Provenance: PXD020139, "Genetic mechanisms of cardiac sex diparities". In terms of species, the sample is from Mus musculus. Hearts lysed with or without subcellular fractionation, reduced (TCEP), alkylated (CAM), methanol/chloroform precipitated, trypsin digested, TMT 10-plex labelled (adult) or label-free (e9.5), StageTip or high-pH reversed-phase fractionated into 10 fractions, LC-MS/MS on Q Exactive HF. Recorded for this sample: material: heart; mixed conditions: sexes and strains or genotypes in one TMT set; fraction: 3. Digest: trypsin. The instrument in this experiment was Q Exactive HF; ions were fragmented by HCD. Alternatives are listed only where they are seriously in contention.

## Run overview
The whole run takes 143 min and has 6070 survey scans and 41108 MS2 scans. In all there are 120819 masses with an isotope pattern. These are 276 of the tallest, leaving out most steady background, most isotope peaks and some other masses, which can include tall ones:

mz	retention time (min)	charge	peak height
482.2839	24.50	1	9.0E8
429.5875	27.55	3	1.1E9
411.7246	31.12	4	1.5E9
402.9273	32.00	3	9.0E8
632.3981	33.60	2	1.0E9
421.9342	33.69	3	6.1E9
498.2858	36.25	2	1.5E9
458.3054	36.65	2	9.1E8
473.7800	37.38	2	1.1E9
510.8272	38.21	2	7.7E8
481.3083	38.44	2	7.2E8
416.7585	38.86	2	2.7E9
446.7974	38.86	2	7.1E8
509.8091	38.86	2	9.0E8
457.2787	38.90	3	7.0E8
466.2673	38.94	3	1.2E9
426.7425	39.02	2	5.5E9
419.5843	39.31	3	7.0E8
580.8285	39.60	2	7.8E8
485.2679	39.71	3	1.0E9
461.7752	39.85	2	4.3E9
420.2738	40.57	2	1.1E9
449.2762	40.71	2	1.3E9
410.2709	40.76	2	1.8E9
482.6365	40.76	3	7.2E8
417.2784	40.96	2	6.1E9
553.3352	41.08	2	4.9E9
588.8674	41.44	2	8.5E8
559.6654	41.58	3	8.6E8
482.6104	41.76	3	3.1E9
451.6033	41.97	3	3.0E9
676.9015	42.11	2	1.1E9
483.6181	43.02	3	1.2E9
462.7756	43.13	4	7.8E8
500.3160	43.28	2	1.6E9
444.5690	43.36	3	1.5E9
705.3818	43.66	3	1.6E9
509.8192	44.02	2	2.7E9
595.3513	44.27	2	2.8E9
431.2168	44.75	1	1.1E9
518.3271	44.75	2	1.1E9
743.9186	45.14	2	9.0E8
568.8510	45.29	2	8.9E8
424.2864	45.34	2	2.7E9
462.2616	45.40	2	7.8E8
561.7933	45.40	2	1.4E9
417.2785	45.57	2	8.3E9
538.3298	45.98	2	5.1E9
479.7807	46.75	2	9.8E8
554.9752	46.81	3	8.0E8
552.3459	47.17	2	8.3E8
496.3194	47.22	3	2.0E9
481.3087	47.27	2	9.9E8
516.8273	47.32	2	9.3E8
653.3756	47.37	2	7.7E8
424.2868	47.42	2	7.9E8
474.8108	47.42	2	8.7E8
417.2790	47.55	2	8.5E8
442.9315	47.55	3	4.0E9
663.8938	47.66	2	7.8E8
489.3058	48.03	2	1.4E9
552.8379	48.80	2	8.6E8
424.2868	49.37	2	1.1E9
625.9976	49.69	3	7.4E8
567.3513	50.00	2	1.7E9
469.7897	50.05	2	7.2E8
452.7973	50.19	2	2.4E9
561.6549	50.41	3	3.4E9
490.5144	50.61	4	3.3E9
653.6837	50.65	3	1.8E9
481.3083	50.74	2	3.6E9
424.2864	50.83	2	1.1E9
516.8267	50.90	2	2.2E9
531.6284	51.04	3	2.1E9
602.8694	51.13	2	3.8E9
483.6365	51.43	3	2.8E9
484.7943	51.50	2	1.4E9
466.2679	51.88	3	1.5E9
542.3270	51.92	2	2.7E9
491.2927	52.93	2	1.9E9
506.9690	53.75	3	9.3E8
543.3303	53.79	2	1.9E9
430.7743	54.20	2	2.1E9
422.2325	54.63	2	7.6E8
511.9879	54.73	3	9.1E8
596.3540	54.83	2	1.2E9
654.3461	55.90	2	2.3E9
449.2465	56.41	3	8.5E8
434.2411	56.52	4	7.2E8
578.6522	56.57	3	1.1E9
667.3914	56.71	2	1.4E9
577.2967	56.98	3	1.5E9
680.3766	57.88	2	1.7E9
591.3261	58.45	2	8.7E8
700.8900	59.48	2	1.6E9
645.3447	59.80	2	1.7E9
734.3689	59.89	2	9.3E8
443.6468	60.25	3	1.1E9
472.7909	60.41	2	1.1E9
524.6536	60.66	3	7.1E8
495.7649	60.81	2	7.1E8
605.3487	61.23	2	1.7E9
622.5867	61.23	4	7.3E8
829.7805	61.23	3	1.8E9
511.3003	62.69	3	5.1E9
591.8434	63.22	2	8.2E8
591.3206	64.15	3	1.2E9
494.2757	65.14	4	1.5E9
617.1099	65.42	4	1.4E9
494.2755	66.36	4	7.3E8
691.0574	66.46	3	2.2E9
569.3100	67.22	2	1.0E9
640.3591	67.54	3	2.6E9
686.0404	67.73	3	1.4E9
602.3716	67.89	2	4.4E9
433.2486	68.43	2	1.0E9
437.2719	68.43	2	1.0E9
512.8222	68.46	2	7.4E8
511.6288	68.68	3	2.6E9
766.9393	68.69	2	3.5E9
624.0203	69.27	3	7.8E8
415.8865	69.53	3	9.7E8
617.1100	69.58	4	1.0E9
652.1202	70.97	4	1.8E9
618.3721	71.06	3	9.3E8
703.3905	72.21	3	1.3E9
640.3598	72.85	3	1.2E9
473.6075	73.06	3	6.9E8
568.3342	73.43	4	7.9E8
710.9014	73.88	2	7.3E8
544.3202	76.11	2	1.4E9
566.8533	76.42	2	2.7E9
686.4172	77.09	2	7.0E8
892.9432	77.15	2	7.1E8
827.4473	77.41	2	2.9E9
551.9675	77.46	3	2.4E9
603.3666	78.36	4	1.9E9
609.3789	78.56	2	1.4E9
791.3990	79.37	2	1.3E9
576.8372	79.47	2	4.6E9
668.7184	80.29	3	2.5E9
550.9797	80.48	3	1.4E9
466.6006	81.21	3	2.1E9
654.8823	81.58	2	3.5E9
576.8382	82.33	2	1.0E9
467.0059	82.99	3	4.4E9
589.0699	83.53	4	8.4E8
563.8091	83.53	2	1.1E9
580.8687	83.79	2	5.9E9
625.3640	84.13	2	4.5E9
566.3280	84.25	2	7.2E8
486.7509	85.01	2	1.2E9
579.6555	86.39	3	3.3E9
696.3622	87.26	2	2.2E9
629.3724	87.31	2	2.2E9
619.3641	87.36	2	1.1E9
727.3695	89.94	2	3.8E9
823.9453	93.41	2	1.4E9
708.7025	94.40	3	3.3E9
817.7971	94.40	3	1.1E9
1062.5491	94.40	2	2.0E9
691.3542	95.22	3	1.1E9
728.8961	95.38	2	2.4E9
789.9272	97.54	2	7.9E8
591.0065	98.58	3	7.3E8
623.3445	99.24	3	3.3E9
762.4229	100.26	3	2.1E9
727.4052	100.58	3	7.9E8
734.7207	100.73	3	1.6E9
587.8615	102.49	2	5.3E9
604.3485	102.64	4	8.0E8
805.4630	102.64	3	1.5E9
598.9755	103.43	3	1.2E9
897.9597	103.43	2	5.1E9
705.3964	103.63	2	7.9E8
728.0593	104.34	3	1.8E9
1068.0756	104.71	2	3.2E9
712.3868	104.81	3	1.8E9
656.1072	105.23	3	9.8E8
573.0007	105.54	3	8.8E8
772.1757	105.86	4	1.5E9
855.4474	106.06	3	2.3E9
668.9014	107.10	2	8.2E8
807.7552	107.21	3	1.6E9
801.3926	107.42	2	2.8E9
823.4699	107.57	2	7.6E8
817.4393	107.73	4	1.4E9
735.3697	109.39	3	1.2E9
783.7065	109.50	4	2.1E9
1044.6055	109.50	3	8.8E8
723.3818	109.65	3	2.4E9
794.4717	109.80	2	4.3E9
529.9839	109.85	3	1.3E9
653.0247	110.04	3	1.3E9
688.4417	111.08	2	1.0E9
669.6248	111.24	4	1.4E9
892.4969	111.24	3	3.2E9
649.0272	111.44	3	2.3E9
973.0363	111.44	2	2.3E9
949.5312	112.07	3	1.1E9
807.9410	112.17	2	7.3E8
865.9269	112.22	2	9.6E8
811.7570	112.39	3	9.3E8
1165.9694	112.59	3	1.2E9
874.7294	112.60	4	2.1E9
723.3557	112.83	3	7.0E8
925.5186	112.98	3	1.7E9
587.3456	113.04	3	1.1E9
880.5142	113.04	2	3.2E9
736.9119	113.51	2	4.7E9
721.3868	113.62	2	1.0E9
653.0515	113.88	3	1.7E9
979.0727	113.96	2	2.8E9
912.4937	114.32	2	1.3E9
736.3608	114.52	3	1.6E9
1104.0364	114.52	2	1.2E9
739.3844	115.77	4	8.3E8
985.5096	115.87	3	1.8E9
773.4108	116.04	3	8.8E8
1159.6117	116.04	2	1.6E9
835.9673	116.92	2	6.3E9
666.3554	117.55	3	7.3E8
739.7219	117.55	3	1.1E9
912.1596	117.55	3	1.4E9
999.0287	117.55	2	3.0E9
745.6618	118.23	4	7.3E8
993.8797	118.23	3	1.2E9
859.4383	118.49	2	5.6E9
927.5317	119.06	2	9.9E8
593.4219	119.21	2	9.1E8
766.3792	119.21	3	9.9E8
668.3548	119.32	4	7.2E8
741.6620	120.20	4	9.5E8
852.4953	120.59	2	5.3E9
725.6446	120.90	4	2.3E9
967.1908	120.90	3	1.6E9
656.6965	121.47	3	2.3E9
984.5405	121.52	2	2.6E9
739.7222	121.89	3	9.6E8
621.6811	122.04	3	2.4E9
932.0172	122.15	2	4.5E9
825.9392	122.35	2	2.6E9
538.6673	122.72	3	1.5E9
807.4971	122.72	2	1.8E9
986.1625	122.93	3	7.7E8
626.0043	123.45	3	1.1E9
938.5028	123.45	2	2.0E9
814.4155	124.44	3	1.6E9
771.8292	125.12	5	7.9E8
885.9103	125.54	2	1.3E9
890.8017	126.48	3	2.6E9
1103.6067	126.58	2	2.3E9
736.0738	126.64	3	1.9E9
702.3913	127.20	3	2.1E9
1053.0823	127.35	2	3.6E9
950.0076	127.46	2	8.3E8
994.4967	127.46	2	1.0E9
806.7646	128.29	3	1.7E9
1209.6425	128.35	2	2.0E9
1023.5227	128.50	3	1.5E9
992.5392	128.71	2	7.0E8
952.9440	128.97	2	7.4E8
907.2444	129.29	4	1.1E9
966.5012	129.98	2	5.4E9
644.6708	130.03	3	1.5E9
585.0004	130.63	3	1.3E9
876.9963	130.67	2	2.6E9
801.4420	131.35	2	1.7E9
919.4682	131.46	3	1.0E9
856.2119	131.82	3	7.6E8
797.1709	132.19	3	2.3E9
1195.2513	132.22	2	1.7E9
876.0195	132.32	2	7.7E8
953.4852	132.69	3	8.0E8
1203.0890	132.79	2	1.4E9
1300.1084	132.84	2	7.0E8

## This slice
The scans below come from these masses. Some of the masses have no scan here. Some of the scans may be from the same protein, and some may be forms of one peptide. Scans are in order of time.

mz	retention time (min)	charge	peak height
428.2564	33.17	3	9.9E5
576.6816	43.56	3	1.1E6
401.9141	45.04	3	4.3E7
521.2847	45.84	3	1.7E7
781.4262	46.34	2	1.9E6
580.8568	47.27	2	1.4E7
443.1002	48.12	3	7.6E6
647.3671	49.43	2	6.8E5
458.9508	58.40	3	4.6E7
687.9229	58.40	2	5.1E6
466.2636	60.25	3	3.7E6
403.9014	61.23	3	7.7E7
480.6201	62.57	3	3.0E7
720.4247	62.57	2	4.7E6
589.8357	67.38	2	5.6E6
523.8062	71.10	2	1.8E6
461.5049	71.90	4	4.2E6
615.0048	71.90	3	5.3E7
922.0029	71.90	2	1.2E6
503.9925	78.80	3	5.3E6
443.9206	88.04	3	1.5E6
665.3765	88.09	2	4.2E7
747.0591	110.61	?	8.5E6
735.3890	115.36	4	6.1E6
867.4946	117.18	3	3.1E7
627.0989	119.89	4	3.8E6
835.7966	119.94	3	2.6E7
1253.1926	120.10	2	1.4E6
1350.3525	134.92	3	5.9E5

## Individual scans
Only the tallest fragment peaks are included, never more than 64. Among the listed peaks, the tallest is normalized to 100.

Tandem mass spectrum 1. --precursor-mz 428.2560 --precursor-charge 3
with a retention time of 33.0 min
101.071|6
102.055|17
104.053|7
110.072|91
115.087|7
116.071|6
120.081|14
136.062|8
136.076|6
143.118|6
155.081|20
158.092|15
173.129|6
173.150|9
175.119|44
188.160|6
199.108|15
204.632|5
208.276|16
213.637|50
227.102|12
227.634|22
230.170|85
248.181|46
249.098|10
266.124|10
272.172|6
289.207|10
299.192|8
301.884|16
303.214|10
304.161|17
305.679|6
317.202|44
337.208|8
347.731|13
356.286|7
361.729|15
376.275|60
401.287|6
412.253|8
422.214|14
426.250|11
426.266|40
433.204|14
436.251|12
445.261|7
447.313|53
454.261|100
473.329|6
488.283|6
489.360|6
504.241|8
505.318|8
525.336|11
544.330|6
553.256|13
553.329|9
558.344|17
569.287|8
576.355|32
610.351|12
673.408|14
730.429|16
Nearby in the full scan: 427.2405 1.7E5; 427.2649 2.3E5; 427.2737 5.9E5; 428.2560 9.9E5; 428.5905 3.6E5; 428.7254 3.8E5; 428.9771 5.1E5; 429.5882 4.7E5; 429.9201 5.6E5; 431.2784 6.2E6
Likeliest peptide: (tmt)-SHVGPEAK(tmt) (almost certain)
Peak identities: imm E at 102.055, imm H at 110.072, internal-GP at 155.081, internal-PE-CO at 199.108, internal-PE at 227.102, b2++ at 227.634, intact tag at 230.170, a1 at 289.207, b4++ at 305.679, b1 at 317.202, y4++ at 337.208, y1 at 376.275, a2 at 426.266, b2-H2O at 436.251, y2 at 447.313, b2 at 454.261, a3 at 525.336, b3 at 553.329, y3-H2O at 558.344, y3 at 576.355, b4 at 610.351, y4 at 673.408, y5 at 730.429

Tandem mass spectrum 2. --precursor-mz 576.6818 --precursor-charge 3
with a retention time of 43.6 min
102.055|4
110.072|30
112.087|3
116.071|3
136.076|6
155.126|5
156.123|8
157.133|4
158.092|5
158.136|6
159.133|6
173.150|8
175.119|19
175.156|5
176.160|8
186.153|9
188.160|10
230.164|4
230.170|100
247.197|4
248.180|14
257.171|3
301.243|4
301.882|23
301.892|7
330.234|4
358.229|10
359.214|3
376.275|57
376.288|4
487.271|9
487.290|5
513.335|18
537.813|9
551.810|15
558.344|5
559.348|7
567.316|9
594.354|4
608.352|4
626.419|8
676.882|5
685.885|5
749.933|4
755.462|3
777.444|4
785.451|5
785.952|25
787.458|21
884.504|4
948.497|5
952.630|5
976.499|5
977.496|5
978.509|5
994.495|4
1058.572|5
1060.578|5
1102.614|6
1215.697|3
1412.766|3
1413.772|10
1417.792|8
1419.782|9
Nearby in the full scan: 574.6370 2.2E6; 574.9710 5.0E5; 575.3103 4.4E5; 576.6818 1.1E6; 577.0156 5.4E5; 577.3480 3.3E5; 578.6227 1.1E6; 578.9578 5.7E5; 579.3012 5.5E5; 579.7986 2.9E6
Likeliest peptide: (tmt)-QEK(tmt)EELHK(tmt) (highly likely)
Peak identities: imm E at 102.055, imm H at 110.072, intact tag at 230.170, y2++ at 257.171, a1 at 330.234, b1 at 358.229, y1 at 376.275, b2 at 487.271, b4++ at 487.290, y2 at 513.335, b5++ at 551.810, b6++ at 608.352, y3 at 626.419, b7++ at 676.882, y4 at 755.462, y5 at 884.504, b5 at 1102.614, b6 at 1215.697

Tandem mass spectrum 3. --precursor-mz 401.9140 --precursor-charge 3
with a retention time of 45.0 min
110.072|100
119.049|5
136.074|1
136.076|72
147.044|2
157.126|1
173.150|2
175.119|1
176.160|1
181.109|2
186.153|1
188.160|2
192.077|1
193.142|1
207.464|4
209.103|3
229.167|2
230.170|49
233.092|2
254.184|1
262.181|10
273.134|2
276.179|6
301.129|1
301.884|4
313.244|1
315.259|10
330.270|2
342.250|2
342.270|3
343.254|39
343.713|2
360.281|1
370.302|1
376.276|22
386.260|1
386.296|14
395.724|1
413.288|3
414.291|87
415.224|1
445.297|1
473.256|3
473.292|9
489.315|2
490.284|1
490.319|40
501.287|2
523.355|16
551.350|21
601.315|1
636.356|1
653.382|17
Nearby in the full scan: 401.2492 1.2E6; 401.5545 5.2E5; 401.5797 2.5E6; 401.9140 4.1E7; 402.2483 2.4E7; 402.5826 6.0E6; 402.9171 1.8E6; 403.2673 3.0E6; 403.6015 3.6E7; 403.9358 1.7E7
Likeliest peptide: unassigned

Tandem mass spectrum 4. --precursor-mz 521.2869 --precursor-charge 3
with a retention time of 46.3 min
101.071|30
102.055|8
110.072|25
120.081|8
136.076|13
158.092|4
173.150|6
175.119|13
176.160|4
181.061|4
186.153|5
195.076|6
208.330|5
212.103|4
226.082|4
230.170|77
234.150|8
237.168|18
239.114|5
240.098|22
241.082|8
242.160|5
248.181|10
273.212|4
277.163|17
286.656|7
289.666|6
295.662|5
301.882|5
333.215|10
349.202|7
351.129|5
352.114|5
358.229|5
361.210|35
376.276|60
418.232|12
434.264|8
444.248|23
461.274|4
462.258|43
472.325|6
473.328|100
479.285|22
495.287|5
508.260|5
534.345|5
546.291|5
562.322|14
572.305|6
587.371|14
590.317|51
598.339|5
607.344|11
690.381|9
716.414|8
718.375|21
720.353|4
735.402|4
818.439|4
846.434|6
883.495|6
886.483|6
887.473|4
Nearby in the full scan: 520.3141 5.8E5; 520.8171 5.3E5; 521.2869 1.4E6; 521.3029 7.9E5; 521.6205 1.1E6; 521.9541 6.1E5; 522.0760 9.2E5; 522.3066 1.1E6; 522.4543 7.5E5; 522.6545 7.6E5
Likeliest peptide: (tmt)-MTQQQENPK(tmt) (almost certain)
Peak identities: imm Q at 101.071, imm E at 102.055, internal-NP at 212.103, intact tag at 230.170, y2++ at 237.168, a1 at 333.215, b1 at 361.210, y1 at 376.276, a2 at 434.264, b2-H2O at 444.248, b2 at 462.258, y2 at 473.328, a3 at 562.322, b3-H2O at 572.305, y3 at 587.371, b3 at 590.317, a4 at 690.381, y4 at 716.414, b4 at 718.375, a5 at 818.439, b5 at 846.434

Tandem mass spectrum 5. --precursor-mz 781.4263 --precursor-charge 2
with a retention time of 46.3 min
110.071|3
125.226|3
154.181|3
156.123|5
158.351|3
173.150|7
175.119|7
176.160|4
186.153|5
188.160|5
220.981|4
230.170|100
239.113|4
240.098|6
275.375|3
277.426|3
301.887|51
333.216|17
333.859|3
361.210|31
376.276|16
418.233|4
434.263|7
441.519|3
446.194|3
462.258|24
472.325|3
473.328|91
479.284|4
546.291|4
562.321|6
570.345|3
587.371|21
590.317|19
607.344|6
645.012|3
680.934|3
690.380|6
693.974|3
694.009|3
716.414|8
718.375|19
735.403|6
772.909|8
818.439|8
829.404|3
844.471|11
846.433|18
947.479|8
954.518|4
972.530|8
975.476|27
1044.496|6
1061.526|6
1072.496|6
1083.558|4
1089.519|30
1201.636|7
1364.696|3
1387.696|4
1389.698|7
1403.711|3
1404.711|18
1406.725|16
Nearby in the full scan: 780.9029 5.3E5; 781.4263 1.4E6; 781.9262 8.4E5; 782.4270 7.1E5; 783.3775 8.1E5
Same neutral mass as scan 4, at another charge and at about the same time. Recurring here: that scan's b2, b3, b4, b5, y1, y2, y3 and y4.
Likeliest peptide: (tmt)-MTQQQENPK(tmt) (almost certain)
Peak identities: intact tag at 230.170, a1 at 333.216, b1 at 361.210, y1 at 376.276, a2 at 434.263, b2 at 462.258, y2 at 473.328, a3 at 562.321, y3-NH3 at 570.345, y3 at 587.371, b3 at 590.317, a4 at 690.380, y4 at 716.414, b4 at 718.375, prec-NH3++ at 772.909, a5 at 818.439, b5-NH3 at 829.404, y5 at 844.471, b5 at 846.433, a6 at 947.479, y6-H2O at 954.518, y6 at 972.530, b6 at 975.476, a7 at 1061.526, b7-NH3 at 1072.496, y7-NH3 at 1083.558, b7 at 1089.519, y8 at 1201.636

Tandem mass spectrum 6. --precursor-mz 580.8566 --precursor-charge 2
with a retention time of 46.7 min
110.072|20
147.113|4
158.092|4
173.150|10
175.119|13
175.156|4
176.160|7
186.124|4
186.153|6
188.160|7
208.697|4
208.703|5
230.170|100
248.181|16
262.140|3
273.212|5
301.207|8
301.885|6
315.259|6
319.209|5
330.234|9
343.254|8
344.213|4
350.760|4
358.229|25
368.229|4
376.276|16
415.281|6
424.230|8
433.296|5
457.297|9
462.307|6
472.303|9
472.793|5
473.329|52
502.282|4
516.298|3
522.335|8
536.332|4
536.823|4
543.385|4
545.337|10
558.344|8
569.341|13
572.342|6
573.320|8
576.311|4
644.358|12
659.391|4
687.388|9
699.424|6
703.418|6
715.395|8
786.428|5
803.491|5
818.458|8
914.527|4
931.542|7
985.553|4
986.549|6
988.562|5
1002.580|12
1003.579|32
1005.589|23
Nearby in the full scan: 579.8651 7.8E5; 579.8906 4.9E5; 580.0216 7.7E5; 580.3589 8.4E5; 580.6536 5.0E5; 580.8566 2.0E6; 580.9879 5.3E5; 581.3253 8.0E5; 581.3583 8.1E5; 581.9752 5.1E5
Likeliest peptide: (tmt)-AVEGAAGK(tmt) (about even); or (tmt)-NLSAVLSAR via the M+1 peak (less likely)
Peak identities (top candidate): intact tag at 230.170, a1 at 273.212, b1 at 301.207, y1 at 376.276, y2 at 433.296, y4-NH3 at 558.344, prec-NH3++ at 572.342

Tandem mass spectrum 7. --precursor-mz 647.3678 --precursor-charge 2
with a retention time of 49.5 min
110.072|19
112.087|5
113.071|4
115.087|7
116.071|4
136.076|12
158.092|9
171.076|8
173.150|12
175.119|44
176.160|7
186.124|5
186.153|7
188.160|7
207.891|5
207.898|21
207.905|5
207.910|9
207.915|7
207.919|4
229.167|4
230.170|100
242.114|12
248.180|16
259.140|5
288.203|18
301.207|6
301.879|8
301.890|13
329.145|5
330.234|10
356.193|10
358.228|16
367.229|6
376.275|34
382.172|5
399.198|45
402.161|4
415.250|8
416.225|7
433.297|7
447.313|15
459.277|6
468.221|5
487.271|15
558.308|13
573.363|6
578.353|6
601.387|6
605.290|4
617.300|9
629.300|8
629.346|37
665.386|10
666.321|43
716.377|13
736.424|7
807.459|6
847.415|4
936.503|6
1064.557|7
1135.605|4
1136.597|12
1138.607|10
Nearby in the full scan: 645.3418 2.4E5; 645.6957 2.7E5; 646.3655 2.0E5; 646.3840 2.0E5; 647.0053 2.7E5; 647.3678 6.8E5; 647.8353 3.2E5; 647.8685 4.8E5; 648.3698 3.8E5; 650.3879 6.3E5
Likeliest peptide: (tmt)-QEAASMAK(tmt) (almost certain)
Peak identities: intact tag at 230.170, a1 at 330.234, b1 at 358.228, y1 at 376.275, y2 at 447.313, a2 at 459.277, b2 at 487.271, b3 at 558.308, y3 at 578.353, b4 at 629.346, y4 at 665.386, b5 at 716.377, y5 at 736.424, y6 at 807.459, b6 at 847.415, y7 at 936.503

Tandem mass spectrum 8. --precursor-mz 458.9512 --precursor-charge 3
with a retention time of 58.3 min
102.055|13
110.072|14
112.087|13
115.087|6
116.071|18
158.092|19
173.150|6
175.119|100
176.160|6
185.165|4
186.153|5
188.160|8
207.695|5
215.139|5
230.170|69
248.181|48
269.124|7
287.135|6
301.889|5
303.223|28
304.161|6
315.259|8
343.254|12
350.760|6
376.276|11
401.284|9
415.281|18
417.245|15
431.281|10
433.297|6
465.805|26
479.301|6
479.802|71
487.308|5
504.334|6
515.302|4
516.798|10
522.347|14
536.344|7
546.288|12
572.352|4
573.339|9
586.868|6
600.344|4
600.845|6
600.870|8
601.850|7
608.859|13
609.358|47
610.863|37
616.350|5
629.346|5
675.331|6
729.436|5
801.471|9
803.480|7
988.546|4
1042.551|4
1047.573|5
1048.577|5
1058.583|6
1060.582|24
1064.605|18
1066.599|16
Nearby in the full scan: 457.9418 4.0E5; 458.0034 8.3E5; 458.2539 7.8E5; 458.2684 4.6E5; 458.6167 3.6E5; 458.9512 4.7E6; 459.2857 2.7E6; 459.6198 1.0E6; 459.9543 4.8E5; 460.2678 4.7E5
Likeliest peptide: (tmt)-LK(tmt)EEIER (highly likely)
Peak identities: imm E at 102.055, imm R-NH3 at 112.087, y1-NH3 at 158.092, y1 at 175.119, intact tag at 230.170, y2-NH3 at 287.135, y2 at 304.161, a1 at 315.259, b1 at 343.254, b2++ at 350.760, b3++ at 415.281, y3 at 417.245, b4++ at 479.802, y6++ at 516.798, b5++ at 536.344, y4 at 546.288, b6++ at 600.870, internal-K(tmt)EE at 616.350, y5 at 675.331, internal-K(tmt)EEI at 729.436

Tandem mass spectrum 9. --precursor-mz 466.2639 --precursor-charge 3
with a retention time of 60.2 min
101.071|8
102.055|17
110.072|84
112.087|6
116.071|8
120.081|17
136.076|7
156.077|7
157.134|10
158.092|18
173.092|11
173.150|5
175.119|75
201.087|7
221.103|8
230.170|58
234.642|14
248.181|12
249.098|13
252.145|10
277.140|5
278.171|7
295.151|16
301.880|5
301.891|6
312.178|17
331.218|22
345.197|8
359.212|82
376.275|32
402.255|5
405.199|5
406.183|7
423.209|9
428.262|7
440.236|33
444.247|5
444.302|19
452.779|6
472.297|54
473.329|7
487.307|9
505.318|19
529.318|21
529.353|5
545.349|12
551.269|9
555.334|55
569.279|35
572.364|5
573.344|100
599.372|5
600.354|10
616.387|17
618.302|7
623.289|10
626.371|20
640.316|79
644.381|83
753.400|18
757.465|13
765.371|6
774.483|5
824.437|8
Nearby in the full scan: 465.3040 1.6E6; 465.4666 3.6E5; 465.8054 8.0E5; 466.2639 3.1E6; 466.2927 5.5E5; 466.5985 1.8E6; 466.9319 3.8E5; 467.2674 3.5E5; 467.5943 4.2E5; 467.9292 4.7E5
Likeliest peptide: (tmt)-ELTALAEQHR (almost certain)
Peak identities: imm Q at 101.071, imm E at 102.055, imm H at 110.072, imm R-NH3 at 112.087, y1-NH3 at 158.092, internal-TA at 173.092, y1 at 175.119, internal-AE at 201.087, intact tag at 230.170, y2-NH3 at 295.151, y2 at 312.178, a1 at 331.218, b1 at 359.212, y3-NH3 at 423.209, y3 at 440.236, a2 at 444.302, b2 at 472.297, a3 at 545.349, y4-H2O at 551.269, b3-H2O at 555.334, y4 at 569.279, b3 at 573.344, a4 at 616.387, y5-NH3 at 623.289, b4-H2O at 626.371, y5 at 640.316, b4 at 644.381, y6 at 753.400, b5 at 757.465, y7 at 824.437

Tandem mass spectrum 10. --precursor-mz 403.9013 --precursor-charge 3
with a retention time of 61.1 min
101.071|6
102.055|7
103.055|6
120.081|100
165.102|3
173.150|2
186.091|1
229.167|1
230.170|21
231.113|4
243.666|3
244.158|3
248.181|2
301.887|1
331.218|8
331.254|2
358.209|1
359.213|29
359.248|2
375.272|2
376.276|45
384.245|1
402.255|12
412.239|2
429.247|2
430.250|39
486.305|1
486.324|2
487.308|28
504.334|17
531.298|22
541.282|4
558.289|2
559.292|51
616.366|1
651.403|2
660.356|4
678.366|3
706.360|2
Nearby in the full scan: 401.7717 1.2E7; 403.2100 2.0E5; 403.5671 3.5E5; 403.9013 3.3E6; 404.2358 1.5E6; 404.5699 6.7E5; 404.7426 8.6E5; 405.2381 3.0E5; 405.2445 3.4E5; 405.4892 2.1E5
Likeliest peptide: unknown

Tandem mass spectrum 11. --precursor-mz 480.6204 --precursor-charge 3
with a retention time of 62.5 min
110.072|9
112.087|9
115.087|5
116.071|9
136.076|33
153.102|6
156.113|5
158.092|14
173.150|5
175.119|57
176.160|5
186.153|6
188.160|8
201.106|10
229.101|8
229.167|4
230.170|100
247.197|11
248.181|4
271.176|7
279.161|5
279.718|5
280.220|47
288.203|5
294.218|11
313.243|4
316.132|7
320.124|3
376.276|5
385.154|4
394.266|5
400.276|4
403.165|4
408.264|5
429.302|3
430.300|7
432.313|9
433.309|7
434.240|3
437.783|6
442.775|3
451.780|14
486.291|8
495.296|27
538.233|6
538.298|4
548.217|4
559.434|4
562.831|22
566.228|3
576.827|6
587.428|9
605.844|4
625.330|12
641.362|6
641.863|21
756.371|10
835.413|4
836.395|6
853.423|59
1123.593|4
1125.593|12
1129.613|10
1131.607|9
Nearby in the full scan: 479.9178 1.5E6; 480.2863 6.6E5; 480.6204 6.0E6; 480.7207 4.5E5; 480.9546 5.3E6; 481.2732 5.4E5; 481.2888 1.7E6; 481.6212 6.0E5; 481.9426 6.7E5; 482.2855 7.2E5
Likeliest peptide: (tmt)-K(tmt)PMSSYLR (almost certain)
Peak identities: imm R-NH3 at 112.087, imm Y at 136.076, y1-NH3 at 158.092, y1 at 175.119, internal-PM-CO at 201.106, internal-PM at 229.101, intact tag at 230.170, y2-NH3 at 271.176, y2 at 288.203, b1++ at 294.218, internal-PMS at 316.132, internal-PMSS at 403.165, b3++ at 408.264, y3-NH3 at 434.240, b4-H2O++ at 442.775, b4++ at 451.780, b5-H2O++ at 486.291, b5++ at 495.296, y4 at 538.298, a1 at 559.434, internal-PMSSY at 566.228, b6++ at 576.827, b1 at 587.428, y5 at 625.330, y6 at 756.371, y7-H2O at 835.413, y7-NH3 at 836.395, y7 at 853.423

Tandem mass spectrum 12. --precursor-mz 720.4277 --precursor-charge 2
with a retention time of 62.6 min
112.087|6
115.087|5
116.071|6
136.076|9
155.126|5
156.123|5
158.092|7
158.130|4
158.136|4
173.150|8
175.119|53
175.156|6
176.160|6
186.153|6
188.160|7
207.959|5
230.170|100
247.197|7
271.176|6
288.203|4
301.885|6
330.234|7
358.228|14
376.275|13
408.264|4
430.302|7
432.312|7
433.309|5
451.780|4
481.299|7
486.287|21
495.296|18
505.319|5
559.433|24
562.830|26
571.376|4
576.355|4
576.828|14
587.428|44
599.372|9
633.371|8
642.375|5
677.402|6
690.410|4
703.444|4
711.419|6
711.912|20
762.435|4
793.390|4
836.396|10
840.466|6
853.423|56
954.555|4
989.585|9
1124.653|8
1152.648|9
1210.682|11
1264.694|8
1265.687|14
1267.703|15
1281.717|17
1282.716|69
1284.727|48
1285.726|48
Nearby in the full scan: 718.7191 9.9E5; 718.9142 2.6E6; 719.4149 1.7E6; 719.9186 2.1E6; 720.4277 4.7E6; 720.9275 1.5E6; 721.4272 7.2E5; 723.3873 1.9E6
The same neutral mass as scan 11, in a different charge state and at about the same time. Recurring here: scan 11's b1, b4++, b5++, b6++, y1, y2 and y7.
Likeliest peptide: (tmt)-K(tmt)PMSSYLR (almost certain)
Peak identities: imm R-NH3 at 112.087, imm Y at 136.076, y1-NH3 at 158.092, y1 at 175.119, intact tag at 230.170, y2-NH3 at 271.176, y2 at 288.203, b4++ at 451.780, b5-H2O++ at 486.287, b5++ at 495.296, a1 at 559.433, b6++ at 576.828, b1 at 587.428, b7++ at 633.371, prec-H2O++ at 711.419, prec-NH3++ at 711.912, y7-NH3 at 836.396, y7 at 853.423, b5 at 989.585, a6 at 1124.653, b6 at 1152.648

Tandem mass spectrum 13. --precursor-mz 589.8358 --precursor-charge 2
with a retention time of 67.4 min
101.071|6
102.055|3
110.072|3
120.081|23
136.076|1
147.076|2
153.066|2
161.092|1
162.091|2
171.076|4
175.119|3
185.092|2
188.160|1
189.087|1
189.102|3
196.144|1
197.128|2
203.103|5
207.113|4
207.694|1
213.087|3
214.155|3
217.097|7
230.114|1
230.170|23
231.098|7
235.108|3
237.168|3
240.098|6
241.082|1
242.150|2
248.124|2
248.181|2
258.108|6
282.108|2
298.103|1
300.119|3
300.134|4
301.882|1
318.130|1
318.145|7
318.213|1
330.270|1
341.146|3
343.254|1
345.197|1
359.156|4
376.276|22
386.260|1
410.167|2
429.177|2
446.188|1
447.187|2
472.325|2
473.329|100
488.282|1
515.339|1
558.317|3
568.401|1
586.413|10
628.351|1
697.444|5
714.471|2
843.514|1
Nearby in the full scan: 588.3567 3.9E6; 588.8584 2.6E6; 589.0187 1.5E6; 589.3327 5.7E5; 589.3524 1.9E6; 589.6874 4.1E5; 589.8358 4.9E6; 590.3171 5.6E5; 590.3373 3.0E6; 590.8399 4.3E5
Likeliest peptide: FSTEQLPK(tmt) (almost certain)
Peak identities: imm Q at 101.071, imm E at 102.055, imm F at 120.081, internal-ST-CO at 161.092, internal-ST-H2O at 171.076, internal-ST at 189.087, internal-TE-CO at 203.103, a2 at 207.113, internal-TE-H2O at 213.087, internal-QL-CO at 214.155, b2-H2O at 217.097, internal-EQ-CO at 230.114, intact tag at 230.170, internal-TE at 231.098, b2 at 235.108, internal-EQ-H2O at 240.098, internal-QL at 242.150, internal-EQ at 258.108, internal-STE-H2O at 300.119, internal-STE at 318.130, b3-H2O at 318.145, internal-TEQ-H2O at 341.146, internal-TEQ at 359.156, y1 at 376.276, internal-STEQ at 446.188, b4-H2O at 447.187, y2 at 473.329, y3-H2O at 568.401, y3 at 586.413, y4-NH3 at 697.444, y4 at 714.471, y5 at 843.514

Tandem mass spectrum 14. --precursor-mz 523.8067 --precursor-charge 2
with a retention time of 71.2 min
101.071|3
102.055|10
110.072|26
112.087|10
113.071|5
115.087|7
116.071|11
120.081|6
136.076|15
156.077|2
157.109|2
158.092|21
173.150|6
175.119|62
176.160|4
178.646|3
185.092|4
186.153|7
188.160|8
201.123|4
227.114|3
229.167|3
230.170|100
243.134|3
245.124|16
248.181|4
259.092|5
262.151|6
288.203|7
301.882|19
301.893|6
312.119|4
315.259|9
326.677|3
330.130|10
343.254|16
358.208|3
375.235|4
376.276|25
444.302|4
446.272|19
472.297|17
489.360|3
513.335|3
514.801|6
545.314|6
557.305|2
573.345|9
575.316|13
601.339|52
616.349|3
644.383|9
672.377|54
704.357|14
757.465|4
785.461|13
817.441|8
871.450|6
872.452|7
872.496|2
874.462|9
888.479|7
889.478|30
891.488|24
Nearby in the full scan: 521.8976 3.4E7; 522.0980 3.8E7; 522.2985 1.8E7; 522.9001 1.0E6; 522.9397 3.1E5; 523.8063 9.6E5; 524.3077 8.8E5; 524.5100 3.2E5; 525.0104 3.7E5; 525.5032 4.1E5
Likeliest peptide: (tmt)-LEEALSR (almost certain)
Peak identities: imm E at 102.055, imm R-NH3 at 112.087, y1-H2O at 157.109, y1-NH3 at 158.092, y1 at 175.119, internal-LS at 201.123, intact tag at 230.170, y2-NH3 at 245.124, internal-EE at 259.092, y2 at 262.151, internal-EEA-H2O at 312.119, a1 at 315.259, internal-EEA at 330.130, b1 at 343.254, y3-NH3 at 358.208, y3 at 375.235, a2 at 444.302, y4 at 446.272, b2 at 472.297, prec-H2O++ at 514.801, y5-H2O at 557.305, a3 at 573.345, y5 at 575.316, b3 at 601.339, a4 at 644.383, b4 at 672.377, y6 at 704.357, a5 at 757.465, b5 at 785.461, b6 at 872.496

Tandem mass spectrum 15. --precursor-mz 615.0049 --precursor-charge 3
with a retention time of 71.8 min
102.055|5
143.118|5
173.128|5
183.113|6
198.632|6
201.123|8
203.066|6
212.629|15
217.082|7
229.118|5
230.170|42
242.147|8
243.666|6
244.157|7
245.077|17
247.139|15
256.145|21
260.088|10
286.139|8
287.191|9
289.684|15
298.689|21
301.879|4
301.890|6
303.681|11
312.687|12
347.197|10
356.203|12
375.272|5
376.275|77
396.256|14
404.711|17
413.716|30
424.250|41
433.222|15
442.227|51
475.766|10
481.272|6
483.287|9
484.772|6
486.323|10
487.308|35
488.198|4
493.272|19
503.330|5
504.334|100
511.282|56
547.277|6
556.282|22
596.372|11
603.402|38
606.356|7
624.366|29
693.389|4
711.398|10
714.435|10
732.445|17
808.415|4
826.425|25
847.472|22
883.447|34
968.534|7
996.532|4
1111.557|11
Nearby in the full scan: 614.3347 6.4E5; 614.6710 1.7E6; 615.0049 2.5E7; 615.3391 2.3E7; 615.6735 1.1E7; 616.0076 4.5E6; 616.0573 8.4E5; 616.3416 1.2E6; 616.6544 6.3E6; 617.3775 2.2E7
Likeliest peptide: (tmt)-GHSLSDGLDEVQK(tmt) (almost certain)
Peak identities: imm E at 102.055, internal-SL-CO at 173.128, internal-SL-H2O at 183.113, internal-SL at 201.123, internal-SD at 203.066, b2++ at 212.629, internal-DE-CO at 217.082, internal-LD at 229.118, intact tag at 230.170, y2-NH3++ at 244.157, internal-DE at 245.077, b3-H2O++ at 247.139, b3++ at 256.145, internal-SDG at 260.088, internal-DGL at 286.139, b1 at 287.191, b4-H2O++ at 303.681, b4++ at 312.687, b5-H2O++ at 347.197, b5++ at 356.203, y1 at 376.275, a2 at 396.256, b6-H2O++ at 404.711, b6++ at 413.716, b2 at 424.250, b7-H2O++ at 433.222, b7++ at 442.227, a3 at 483.287, y2-H2O at 486.323, y2-NH3 at 487.308, b3-H2O at 493.272, y2 at 504.334, b3 at 511.282, b9-H2O++ at 547.277, b9++ at 556.282, a4 at 596.372, y3 at 603.402, b4-H2O at 606.356, b4 at 624.366, b5-H2O at 693.389, b5 at 711.398, y4-H2O at 714.435, y4 at 732.445, b6-H2O at 808.415, b6 at 826.425, y5 at 847.472, b7 at 883.447, a8 at 968.534, b8 at 996.532, b9 at 1111.557

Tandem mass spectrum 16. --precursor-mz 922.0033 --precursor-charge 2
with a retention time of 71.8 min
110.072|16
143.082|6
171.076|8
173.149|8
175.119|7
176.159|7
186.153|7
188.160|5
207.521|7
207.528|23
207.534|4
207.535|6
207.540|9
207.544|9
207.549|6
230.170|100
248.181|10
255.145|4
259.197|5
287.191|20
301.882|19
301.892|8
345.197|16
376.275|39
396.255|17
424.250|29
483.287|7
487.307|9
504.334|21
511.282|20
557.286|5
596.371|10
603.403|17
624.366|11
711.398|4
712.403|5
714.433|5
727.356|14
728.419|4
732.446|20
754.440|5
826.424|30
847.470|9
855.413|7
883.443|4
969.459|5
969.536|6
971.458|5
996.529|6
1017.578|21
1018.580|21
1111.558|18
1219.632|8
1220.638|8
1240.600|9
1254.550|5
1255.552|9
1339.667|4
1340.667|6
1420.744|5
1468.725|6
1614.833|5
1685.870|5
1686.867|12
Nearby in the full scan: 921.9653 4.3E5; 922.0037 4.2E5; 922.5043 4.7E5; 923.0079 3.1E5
The same neutral mass as scan 15, in a different charge state and at about the same time. The peaks in common include scan 15's b7, b8, b9, y1, y2, y3, y4 and y5.
Likeliest peptide: (tmt)-GHSLSDGLDEVQK(tmt) (almost certain)
Peak identities: imm H at 110.072, intact tag at 230.170, a1 at 259.197, b1 at 287.191, y1 at 376.275, a2 at 396.255, b2 at 424.250, a3 at 483.287, y2-NH3 at 487.307, y2 at 504.334, b3 at 511.282, a4 at 596.371, y3 at 603.403, b4 at 624.366, b5 at 711.398, y4-H2O at 714.433, y4 at 732.446, b6 at 826.424, y5 at 847.470, b7 at 883.443, b8 at 996.529, y7 at 1017.578, y7 iso1 at 1018.580, b9 at 1111.558, y9 at 1219.632, y9 iso1 at 1220.638, b10 at 1240.600, b11 at 1339.667, b11 iso1 at 1340.667

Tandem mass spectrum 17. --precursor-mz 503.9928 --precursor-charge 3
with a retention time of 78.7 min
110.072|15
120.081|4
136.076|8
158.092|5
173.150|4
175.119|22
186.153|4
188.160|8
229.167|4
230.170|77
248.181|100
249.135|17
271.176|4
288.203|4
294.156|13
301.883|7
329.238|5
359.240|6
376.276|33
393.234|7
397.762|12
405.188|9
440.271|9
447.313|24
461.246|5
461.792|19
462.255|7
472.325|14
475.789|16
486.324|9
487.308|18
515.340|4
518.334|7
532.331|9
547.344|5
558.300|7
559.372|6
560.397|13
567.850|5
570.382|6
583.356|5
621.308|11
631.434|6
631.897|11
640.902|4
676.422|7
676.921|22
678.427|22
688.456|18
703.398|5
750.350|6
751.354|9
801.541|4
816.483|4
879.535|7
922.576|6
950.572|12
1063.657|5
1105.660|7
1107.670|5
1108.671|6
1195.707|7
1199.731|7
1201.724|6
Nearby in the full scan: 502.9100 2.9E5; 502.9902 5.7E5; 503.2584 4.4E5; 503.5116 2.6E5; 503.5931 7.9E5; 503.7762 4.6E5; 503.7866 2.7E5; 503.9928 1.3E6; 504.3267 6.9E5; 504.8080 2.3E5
Likeliest peptide: (tmt)-YK(tmt)EALAK(tmt) (almost certain)
Peak identities: imm Y at 136.076, intact tag at 230.170, y1 at 376.276, b1 at 393.234, b3++ at 440.271, y2 at 447.313, b4++ at 475.789, b5++ at 532.331, y6++ at 559.372, y3 at 560.397, b6++ at 567.850, y4 at 631.434, b3 at 879.535, a4 at 922.576, b4 at 950.572, b5 at 1063.657
Likely also present: (tmt)-EFDELSPSAQR (3+), giving y1 at 175.119, y4 at 461.246, y5 at 558.300, b3 at 621.308, b4 at 750.350

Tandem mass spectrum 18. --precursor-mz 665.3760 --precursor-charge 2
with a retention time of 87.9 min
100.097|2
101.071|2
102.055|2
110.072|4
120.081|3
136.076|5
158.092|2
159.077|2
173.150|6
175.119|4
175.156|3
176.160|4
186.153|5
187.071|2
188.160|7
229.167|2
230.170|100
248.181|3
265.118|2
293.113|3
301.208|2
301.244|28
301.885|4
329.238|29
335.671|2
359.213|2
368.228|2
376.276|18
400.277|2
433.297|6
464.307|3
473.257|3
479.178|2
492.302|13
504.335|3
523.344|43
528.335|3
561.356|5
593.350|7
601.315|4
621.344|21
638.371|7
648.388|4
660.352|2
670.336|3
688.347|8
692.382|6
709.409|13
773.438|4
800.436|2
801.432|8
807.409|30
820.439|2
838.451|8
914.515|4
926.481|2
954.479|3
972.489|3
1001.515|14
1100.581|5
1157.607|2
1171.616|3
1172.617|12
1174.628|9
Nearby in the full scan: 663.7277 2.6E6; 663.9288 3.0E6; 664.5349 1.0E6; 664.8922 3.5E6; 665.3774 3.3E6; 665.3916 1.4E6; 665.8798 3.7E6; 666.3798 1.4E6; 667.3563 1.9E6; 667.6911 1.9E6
Likeliest peptide: (tmt)-VYEADFK(tmt) (almost certain)
Peak identities: imm E at 102.055, imm F at 120.081, imm Y at 136.076, internal-AD-CO at 159.077, internal-AD at 187.071, intact tag at 230.170, internal-YE-CO at 265.118, internal-YE at 293.113, a1 at 301.244, b1 at 329.238, y1 at 376.276, a2 at 464.307, internal-YEAD at 479.178, b2 at 492.302, y2 at 523.344, a3 at 593.350, b3 at 621.344, y3 at 638.371, b4 at 692.382, y4 at 709.409, b5 at 807.409, y5-H2O at 820.439, y5 at 838.451, a6 at 926.481, b6 at 954.479, y6 at 1001.515

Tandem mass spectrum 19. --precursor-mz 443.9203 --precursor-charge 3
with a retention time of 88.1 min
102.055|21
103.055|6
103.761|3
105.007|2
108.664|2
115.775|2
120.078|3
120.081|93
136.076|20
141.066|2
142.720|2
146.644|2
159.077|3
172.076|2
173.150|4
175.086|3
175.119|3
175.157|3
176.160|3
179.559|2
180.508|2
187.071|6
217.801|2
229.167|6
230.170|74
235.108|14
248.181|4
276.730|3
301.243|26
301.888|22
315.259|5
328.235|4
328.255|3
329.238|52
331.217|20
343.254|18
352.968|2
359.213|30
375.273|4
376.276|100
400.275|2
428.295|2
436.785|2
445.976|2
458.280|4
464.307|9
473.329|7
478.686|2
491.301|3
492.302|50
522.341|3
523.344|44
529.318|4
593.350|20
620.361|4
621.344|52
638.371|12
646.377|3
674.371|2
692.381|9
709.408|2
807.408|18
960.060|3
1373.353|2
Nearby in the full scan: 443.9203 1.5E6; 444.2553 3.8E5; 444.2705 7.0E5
The same neutral mass as scan 18, at another charge and at about the same time. The peaks in common include scan 18's b2, b3, b4, b5, y1, y2, y3 and y4.
Likeliest peptide: (tmt)-VYEADFK(tmt) (almost certain)
Peak identities: imm E at 102.055, imm F at 120.081, imm Y at 136.076, internal-AD-CO at 159.077, internal-AD at 187.071, intact tag at 230.170, a1 at 301.243, b1 at 329.238, y1 at 376.276, a2 at 464.307, b2 at 492.302, y2 at 523.344, a3 at 593.350, y3-H2O at 620.361, b3 at 621.344, y3 at 638.371, b4-H2O at 674.371, b4 at 692.381, y4 at 709.408, b5 at 807.408

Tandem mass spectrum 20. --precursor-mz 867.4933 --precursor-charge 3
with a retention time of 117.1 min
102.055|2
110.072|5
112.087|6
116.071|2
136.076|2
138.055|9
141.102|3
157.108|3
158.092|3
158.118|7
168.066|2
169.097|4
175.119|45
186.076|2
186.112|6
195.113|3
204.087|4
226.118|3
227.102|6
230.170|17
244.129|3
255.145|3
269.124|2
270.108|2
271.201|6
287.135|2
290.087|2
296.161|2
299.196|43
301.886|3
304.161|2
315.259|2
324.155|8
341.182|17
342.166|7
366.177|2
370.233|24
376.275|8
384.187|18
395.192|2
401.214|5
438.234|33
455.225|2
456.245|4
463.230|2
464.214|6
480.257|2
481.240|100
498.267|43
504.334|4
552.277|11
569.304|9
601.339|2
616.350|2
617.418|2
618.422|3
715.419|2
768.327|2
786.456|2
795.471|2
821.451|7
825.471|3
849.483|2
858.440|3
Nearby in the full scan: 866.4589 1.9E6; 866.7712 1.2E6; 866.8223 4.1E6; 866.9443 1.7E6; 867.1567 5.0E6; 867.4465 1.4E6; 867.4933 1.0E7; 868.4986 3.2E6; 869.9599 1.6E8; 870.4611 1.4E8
Likeliest peptide: unknown

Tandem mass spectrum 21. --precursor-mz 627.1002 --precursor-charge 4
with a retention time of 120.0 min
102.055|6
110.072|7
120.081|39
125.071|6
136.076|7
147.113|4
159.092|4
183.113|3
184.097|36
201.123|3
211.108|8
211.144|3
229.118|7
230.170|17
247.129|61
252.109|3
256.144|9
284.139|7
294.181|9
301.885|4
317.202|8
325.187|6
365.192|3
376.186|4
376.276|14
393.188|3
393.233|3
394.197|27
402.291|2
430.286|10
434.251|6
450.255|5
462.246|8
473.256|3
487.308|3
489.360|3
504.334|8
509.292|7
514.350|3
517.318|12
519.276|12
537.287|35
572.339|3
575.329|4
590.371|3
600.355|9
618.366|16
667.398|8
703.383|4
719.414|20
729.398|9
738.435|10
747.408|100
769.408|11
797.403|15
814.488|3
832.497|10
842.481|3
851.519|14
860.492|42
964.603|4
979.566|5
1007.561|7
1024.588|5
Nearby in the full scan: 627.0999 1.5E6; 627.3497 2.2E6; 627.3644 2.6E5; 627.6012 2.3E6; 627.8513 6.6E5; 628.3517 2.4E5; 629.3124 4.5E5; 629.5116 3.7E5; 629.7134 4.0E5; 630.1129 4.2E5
Likeliest peptide: (tmt)-YGSPYPWPLNHILAYQK(tmt) (almost certain)
Peak identities: imm H at 110.072, imm Y at 136.076, imm W at 159.092, intact tag at 230.170, internal-PLN at 325.187, internal-LNH at 365.192, y1 at 376.276, b1 at 393.233, b2 at 450.255, internal-PLNH at 462.246, y2-NH3 at 487.308, y2 at 504.334, a3 at 509.292, b3-H2O at 519.276, b3 at 537.287, internal-PLNHI at 575.329, y3 at 667.398, y4 at 738.435, a5 at 769.408, b5 at 797.403, y5 at 851.519, y6 at 964.603

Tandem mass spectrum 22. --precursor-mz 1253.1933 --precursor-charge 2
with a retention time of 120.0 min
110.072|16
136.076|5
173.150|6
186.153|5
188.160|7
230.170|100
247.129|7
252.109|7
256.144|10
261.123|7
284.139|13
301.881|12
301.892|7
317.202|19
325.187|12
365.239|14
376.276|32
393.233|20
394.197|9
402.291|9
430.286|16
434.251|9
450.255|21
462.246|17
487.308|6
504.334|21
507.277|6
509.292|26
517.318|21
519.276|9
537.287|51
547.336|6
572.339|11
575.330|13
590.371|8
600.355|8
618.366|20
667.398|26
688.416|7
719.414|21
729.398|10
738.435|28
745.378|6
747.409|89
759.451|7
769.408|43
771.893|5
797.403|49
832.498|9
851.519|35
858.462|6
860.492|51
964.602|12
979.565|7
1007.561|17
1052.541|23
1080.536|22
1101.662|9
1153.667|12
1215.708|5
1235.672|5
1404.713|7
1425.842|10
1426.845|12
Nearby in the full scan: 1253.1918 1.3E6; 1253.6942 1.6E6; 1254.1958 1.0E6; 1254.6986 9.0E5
The same neutral mass as scan 21, at another charge and at about the same time. The peaks in common include that scan's b3, b5, y1, y2, y3, y4, y5 and y6.
Likeliest peptide: (tmt)-YGSPYPWPLNHILAYQK(tmt) (almost certain)
Peak identities: imm H at 110.072, imm Y at 136.076, intact tag at 230.170, internal-PLN at 325.187, a1 at 365.239, y1 at 376.276, b1 at 393.233, b2 at 450.255, internal-PLNH at 462.246, y2-NH3 at 487.308, y2 at 504.334, a3 at 509.292, b3-H2O at 519.276, b3 at 537.287, internal-PLNHI at 575.330, y3 at 667.398, internal-PLNHIL at 688.416, y4 at 738.435, internal-PWPLNH at 745.378, a5 at 769.408, b5 at 797.403, y5 at 851.519, y6 at 964.602, a7 at 1052.541, b7 at 1080.536, y7 at 1101.662, y8 at 1215.708, b10 at 1404.713, y10 at 1425.842, y10 iso1 at 1426.845

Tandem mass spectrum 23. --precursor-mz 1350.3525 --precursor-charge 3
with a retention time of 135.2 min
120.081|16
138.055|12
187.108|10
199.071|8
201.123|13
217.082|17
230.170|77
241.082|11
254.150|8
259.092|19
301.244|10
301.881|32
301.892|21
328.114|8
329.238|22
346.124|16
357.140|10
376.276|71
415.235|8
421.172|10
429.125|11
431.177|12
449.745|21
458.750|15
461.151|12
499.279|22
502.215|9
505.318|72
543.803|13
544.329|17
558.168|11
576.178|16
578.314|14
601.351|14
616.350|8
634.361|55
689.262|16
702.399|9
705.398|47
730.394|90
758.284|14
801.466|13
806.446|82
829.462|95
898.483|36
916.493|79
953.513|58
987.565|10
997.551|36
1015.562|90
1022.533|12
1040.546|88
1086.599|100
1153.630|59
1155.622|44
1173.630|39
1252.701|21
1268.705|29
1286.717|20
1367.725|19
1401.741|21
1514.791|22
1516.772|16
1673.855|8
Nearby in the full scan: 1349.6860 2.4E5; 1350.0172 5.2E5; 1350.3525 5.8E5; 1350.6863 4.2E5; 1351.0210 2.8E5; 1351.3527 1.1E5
Likeliest peptide: unidentified

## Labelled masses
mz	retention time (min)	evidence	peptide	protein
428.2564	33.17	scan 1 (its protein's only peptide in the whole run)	(tmt)-SHVGPEAK(tmt)	Klhdc4 (rests on one peptide)
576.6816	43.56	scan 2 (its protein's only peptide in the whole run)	(tmt)-QEK(tmt)EELHK(tmt)	Cdc42bpb (rests on one peptide)
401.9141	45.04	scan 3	unknown	-
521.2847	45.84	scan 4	(tmt)-MTQQQENPK(tmt)	Flii
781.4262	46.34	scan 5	(tmt)-MTQQQENPK(tmt)	Flii
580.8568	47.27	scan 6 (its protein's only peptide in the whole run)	(tmt)-AVEGAAGK(tmt) (uncertain)	Fkbp5, if the peptide is right (rests on one peptide)
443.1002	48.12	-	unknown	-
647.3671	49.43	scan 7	(tmt)-QEAASMAK(tmt)	Golga4
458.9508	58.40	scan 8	(tmt)-LK(tmt)EEIER	-
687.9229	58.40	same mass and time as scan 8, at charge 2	(tmt)-LK(tmt)EEIER	-
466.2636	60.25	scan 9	(tmt)-ELTALAEQHR	Golga4
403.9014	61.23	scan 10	unknown	-
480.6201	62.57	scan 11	(tmt)-K(tmt)PMSSYLR	Tfam
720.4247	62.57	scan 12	(tmt)-K(tmt)PMSSYLR	Tfam
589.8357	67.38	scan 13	FSTEQLPK(tmt)	Tfam
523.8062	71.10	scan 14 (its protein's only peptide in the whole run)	(tmt)-LEEALSR	Crocc2 (or a close relative) (rests on one peptide)
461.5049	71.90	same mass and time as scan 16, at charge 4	(tmt)-GHSLSDGLDEVQK(tmt)	Mtx2
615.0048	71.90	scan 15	(tmt)-GHSLSDGLDEVQK(tmt)	Mtx2
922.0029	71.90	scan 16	(tmt)-GHSLSDGLDEVQK(tmt)	Mtx2
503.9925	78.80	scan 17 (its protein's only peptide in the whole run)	(tmt)-YK(tmt)EALAK(tmt)	Fer (rests on one peptide)
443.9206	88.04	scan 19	(tmt)-VYEADFK(tmt)	Tfam
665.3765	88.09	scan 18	(tmt)-VYEADFK(tmt)	Tfam
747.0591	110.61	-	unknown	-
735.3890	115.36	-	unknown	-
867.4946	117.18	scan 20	unknown	-
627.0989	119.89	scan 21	(tmt)-YGSPYPWPLNHILAYQK(tmt)	Mtx2
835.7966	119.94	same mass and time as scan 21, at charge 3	(tmt)-YGSPYPWPLNHILAYQK(tmt)	Mtx2
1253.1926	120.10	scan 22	(tmt)-YGSPYPWPLNHILAYQK(tmt)	Mtx2
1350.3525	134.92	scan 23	unknown	-

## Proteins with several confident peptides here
- Scans 7 and 9: 2 peptides of Golgin subfamily A member 4 (Golga4, Q91VW5). These scans cover residues 484-491 and 624-633 of its 2238 residues.
- Scans 11, 12, 13, 18 and 19: 3 peptides of Transcription factor A, mitochondrial (Tfam, P40630). These scans cover residues 51-66 and 97-103 of its 243 residues.
- Scans 15, 16, 21 and 22: 2 peptides of Metaxin-2 (Mtx2, O88441). These scans cover residues 96-108 and 145-161 of its 263 residues.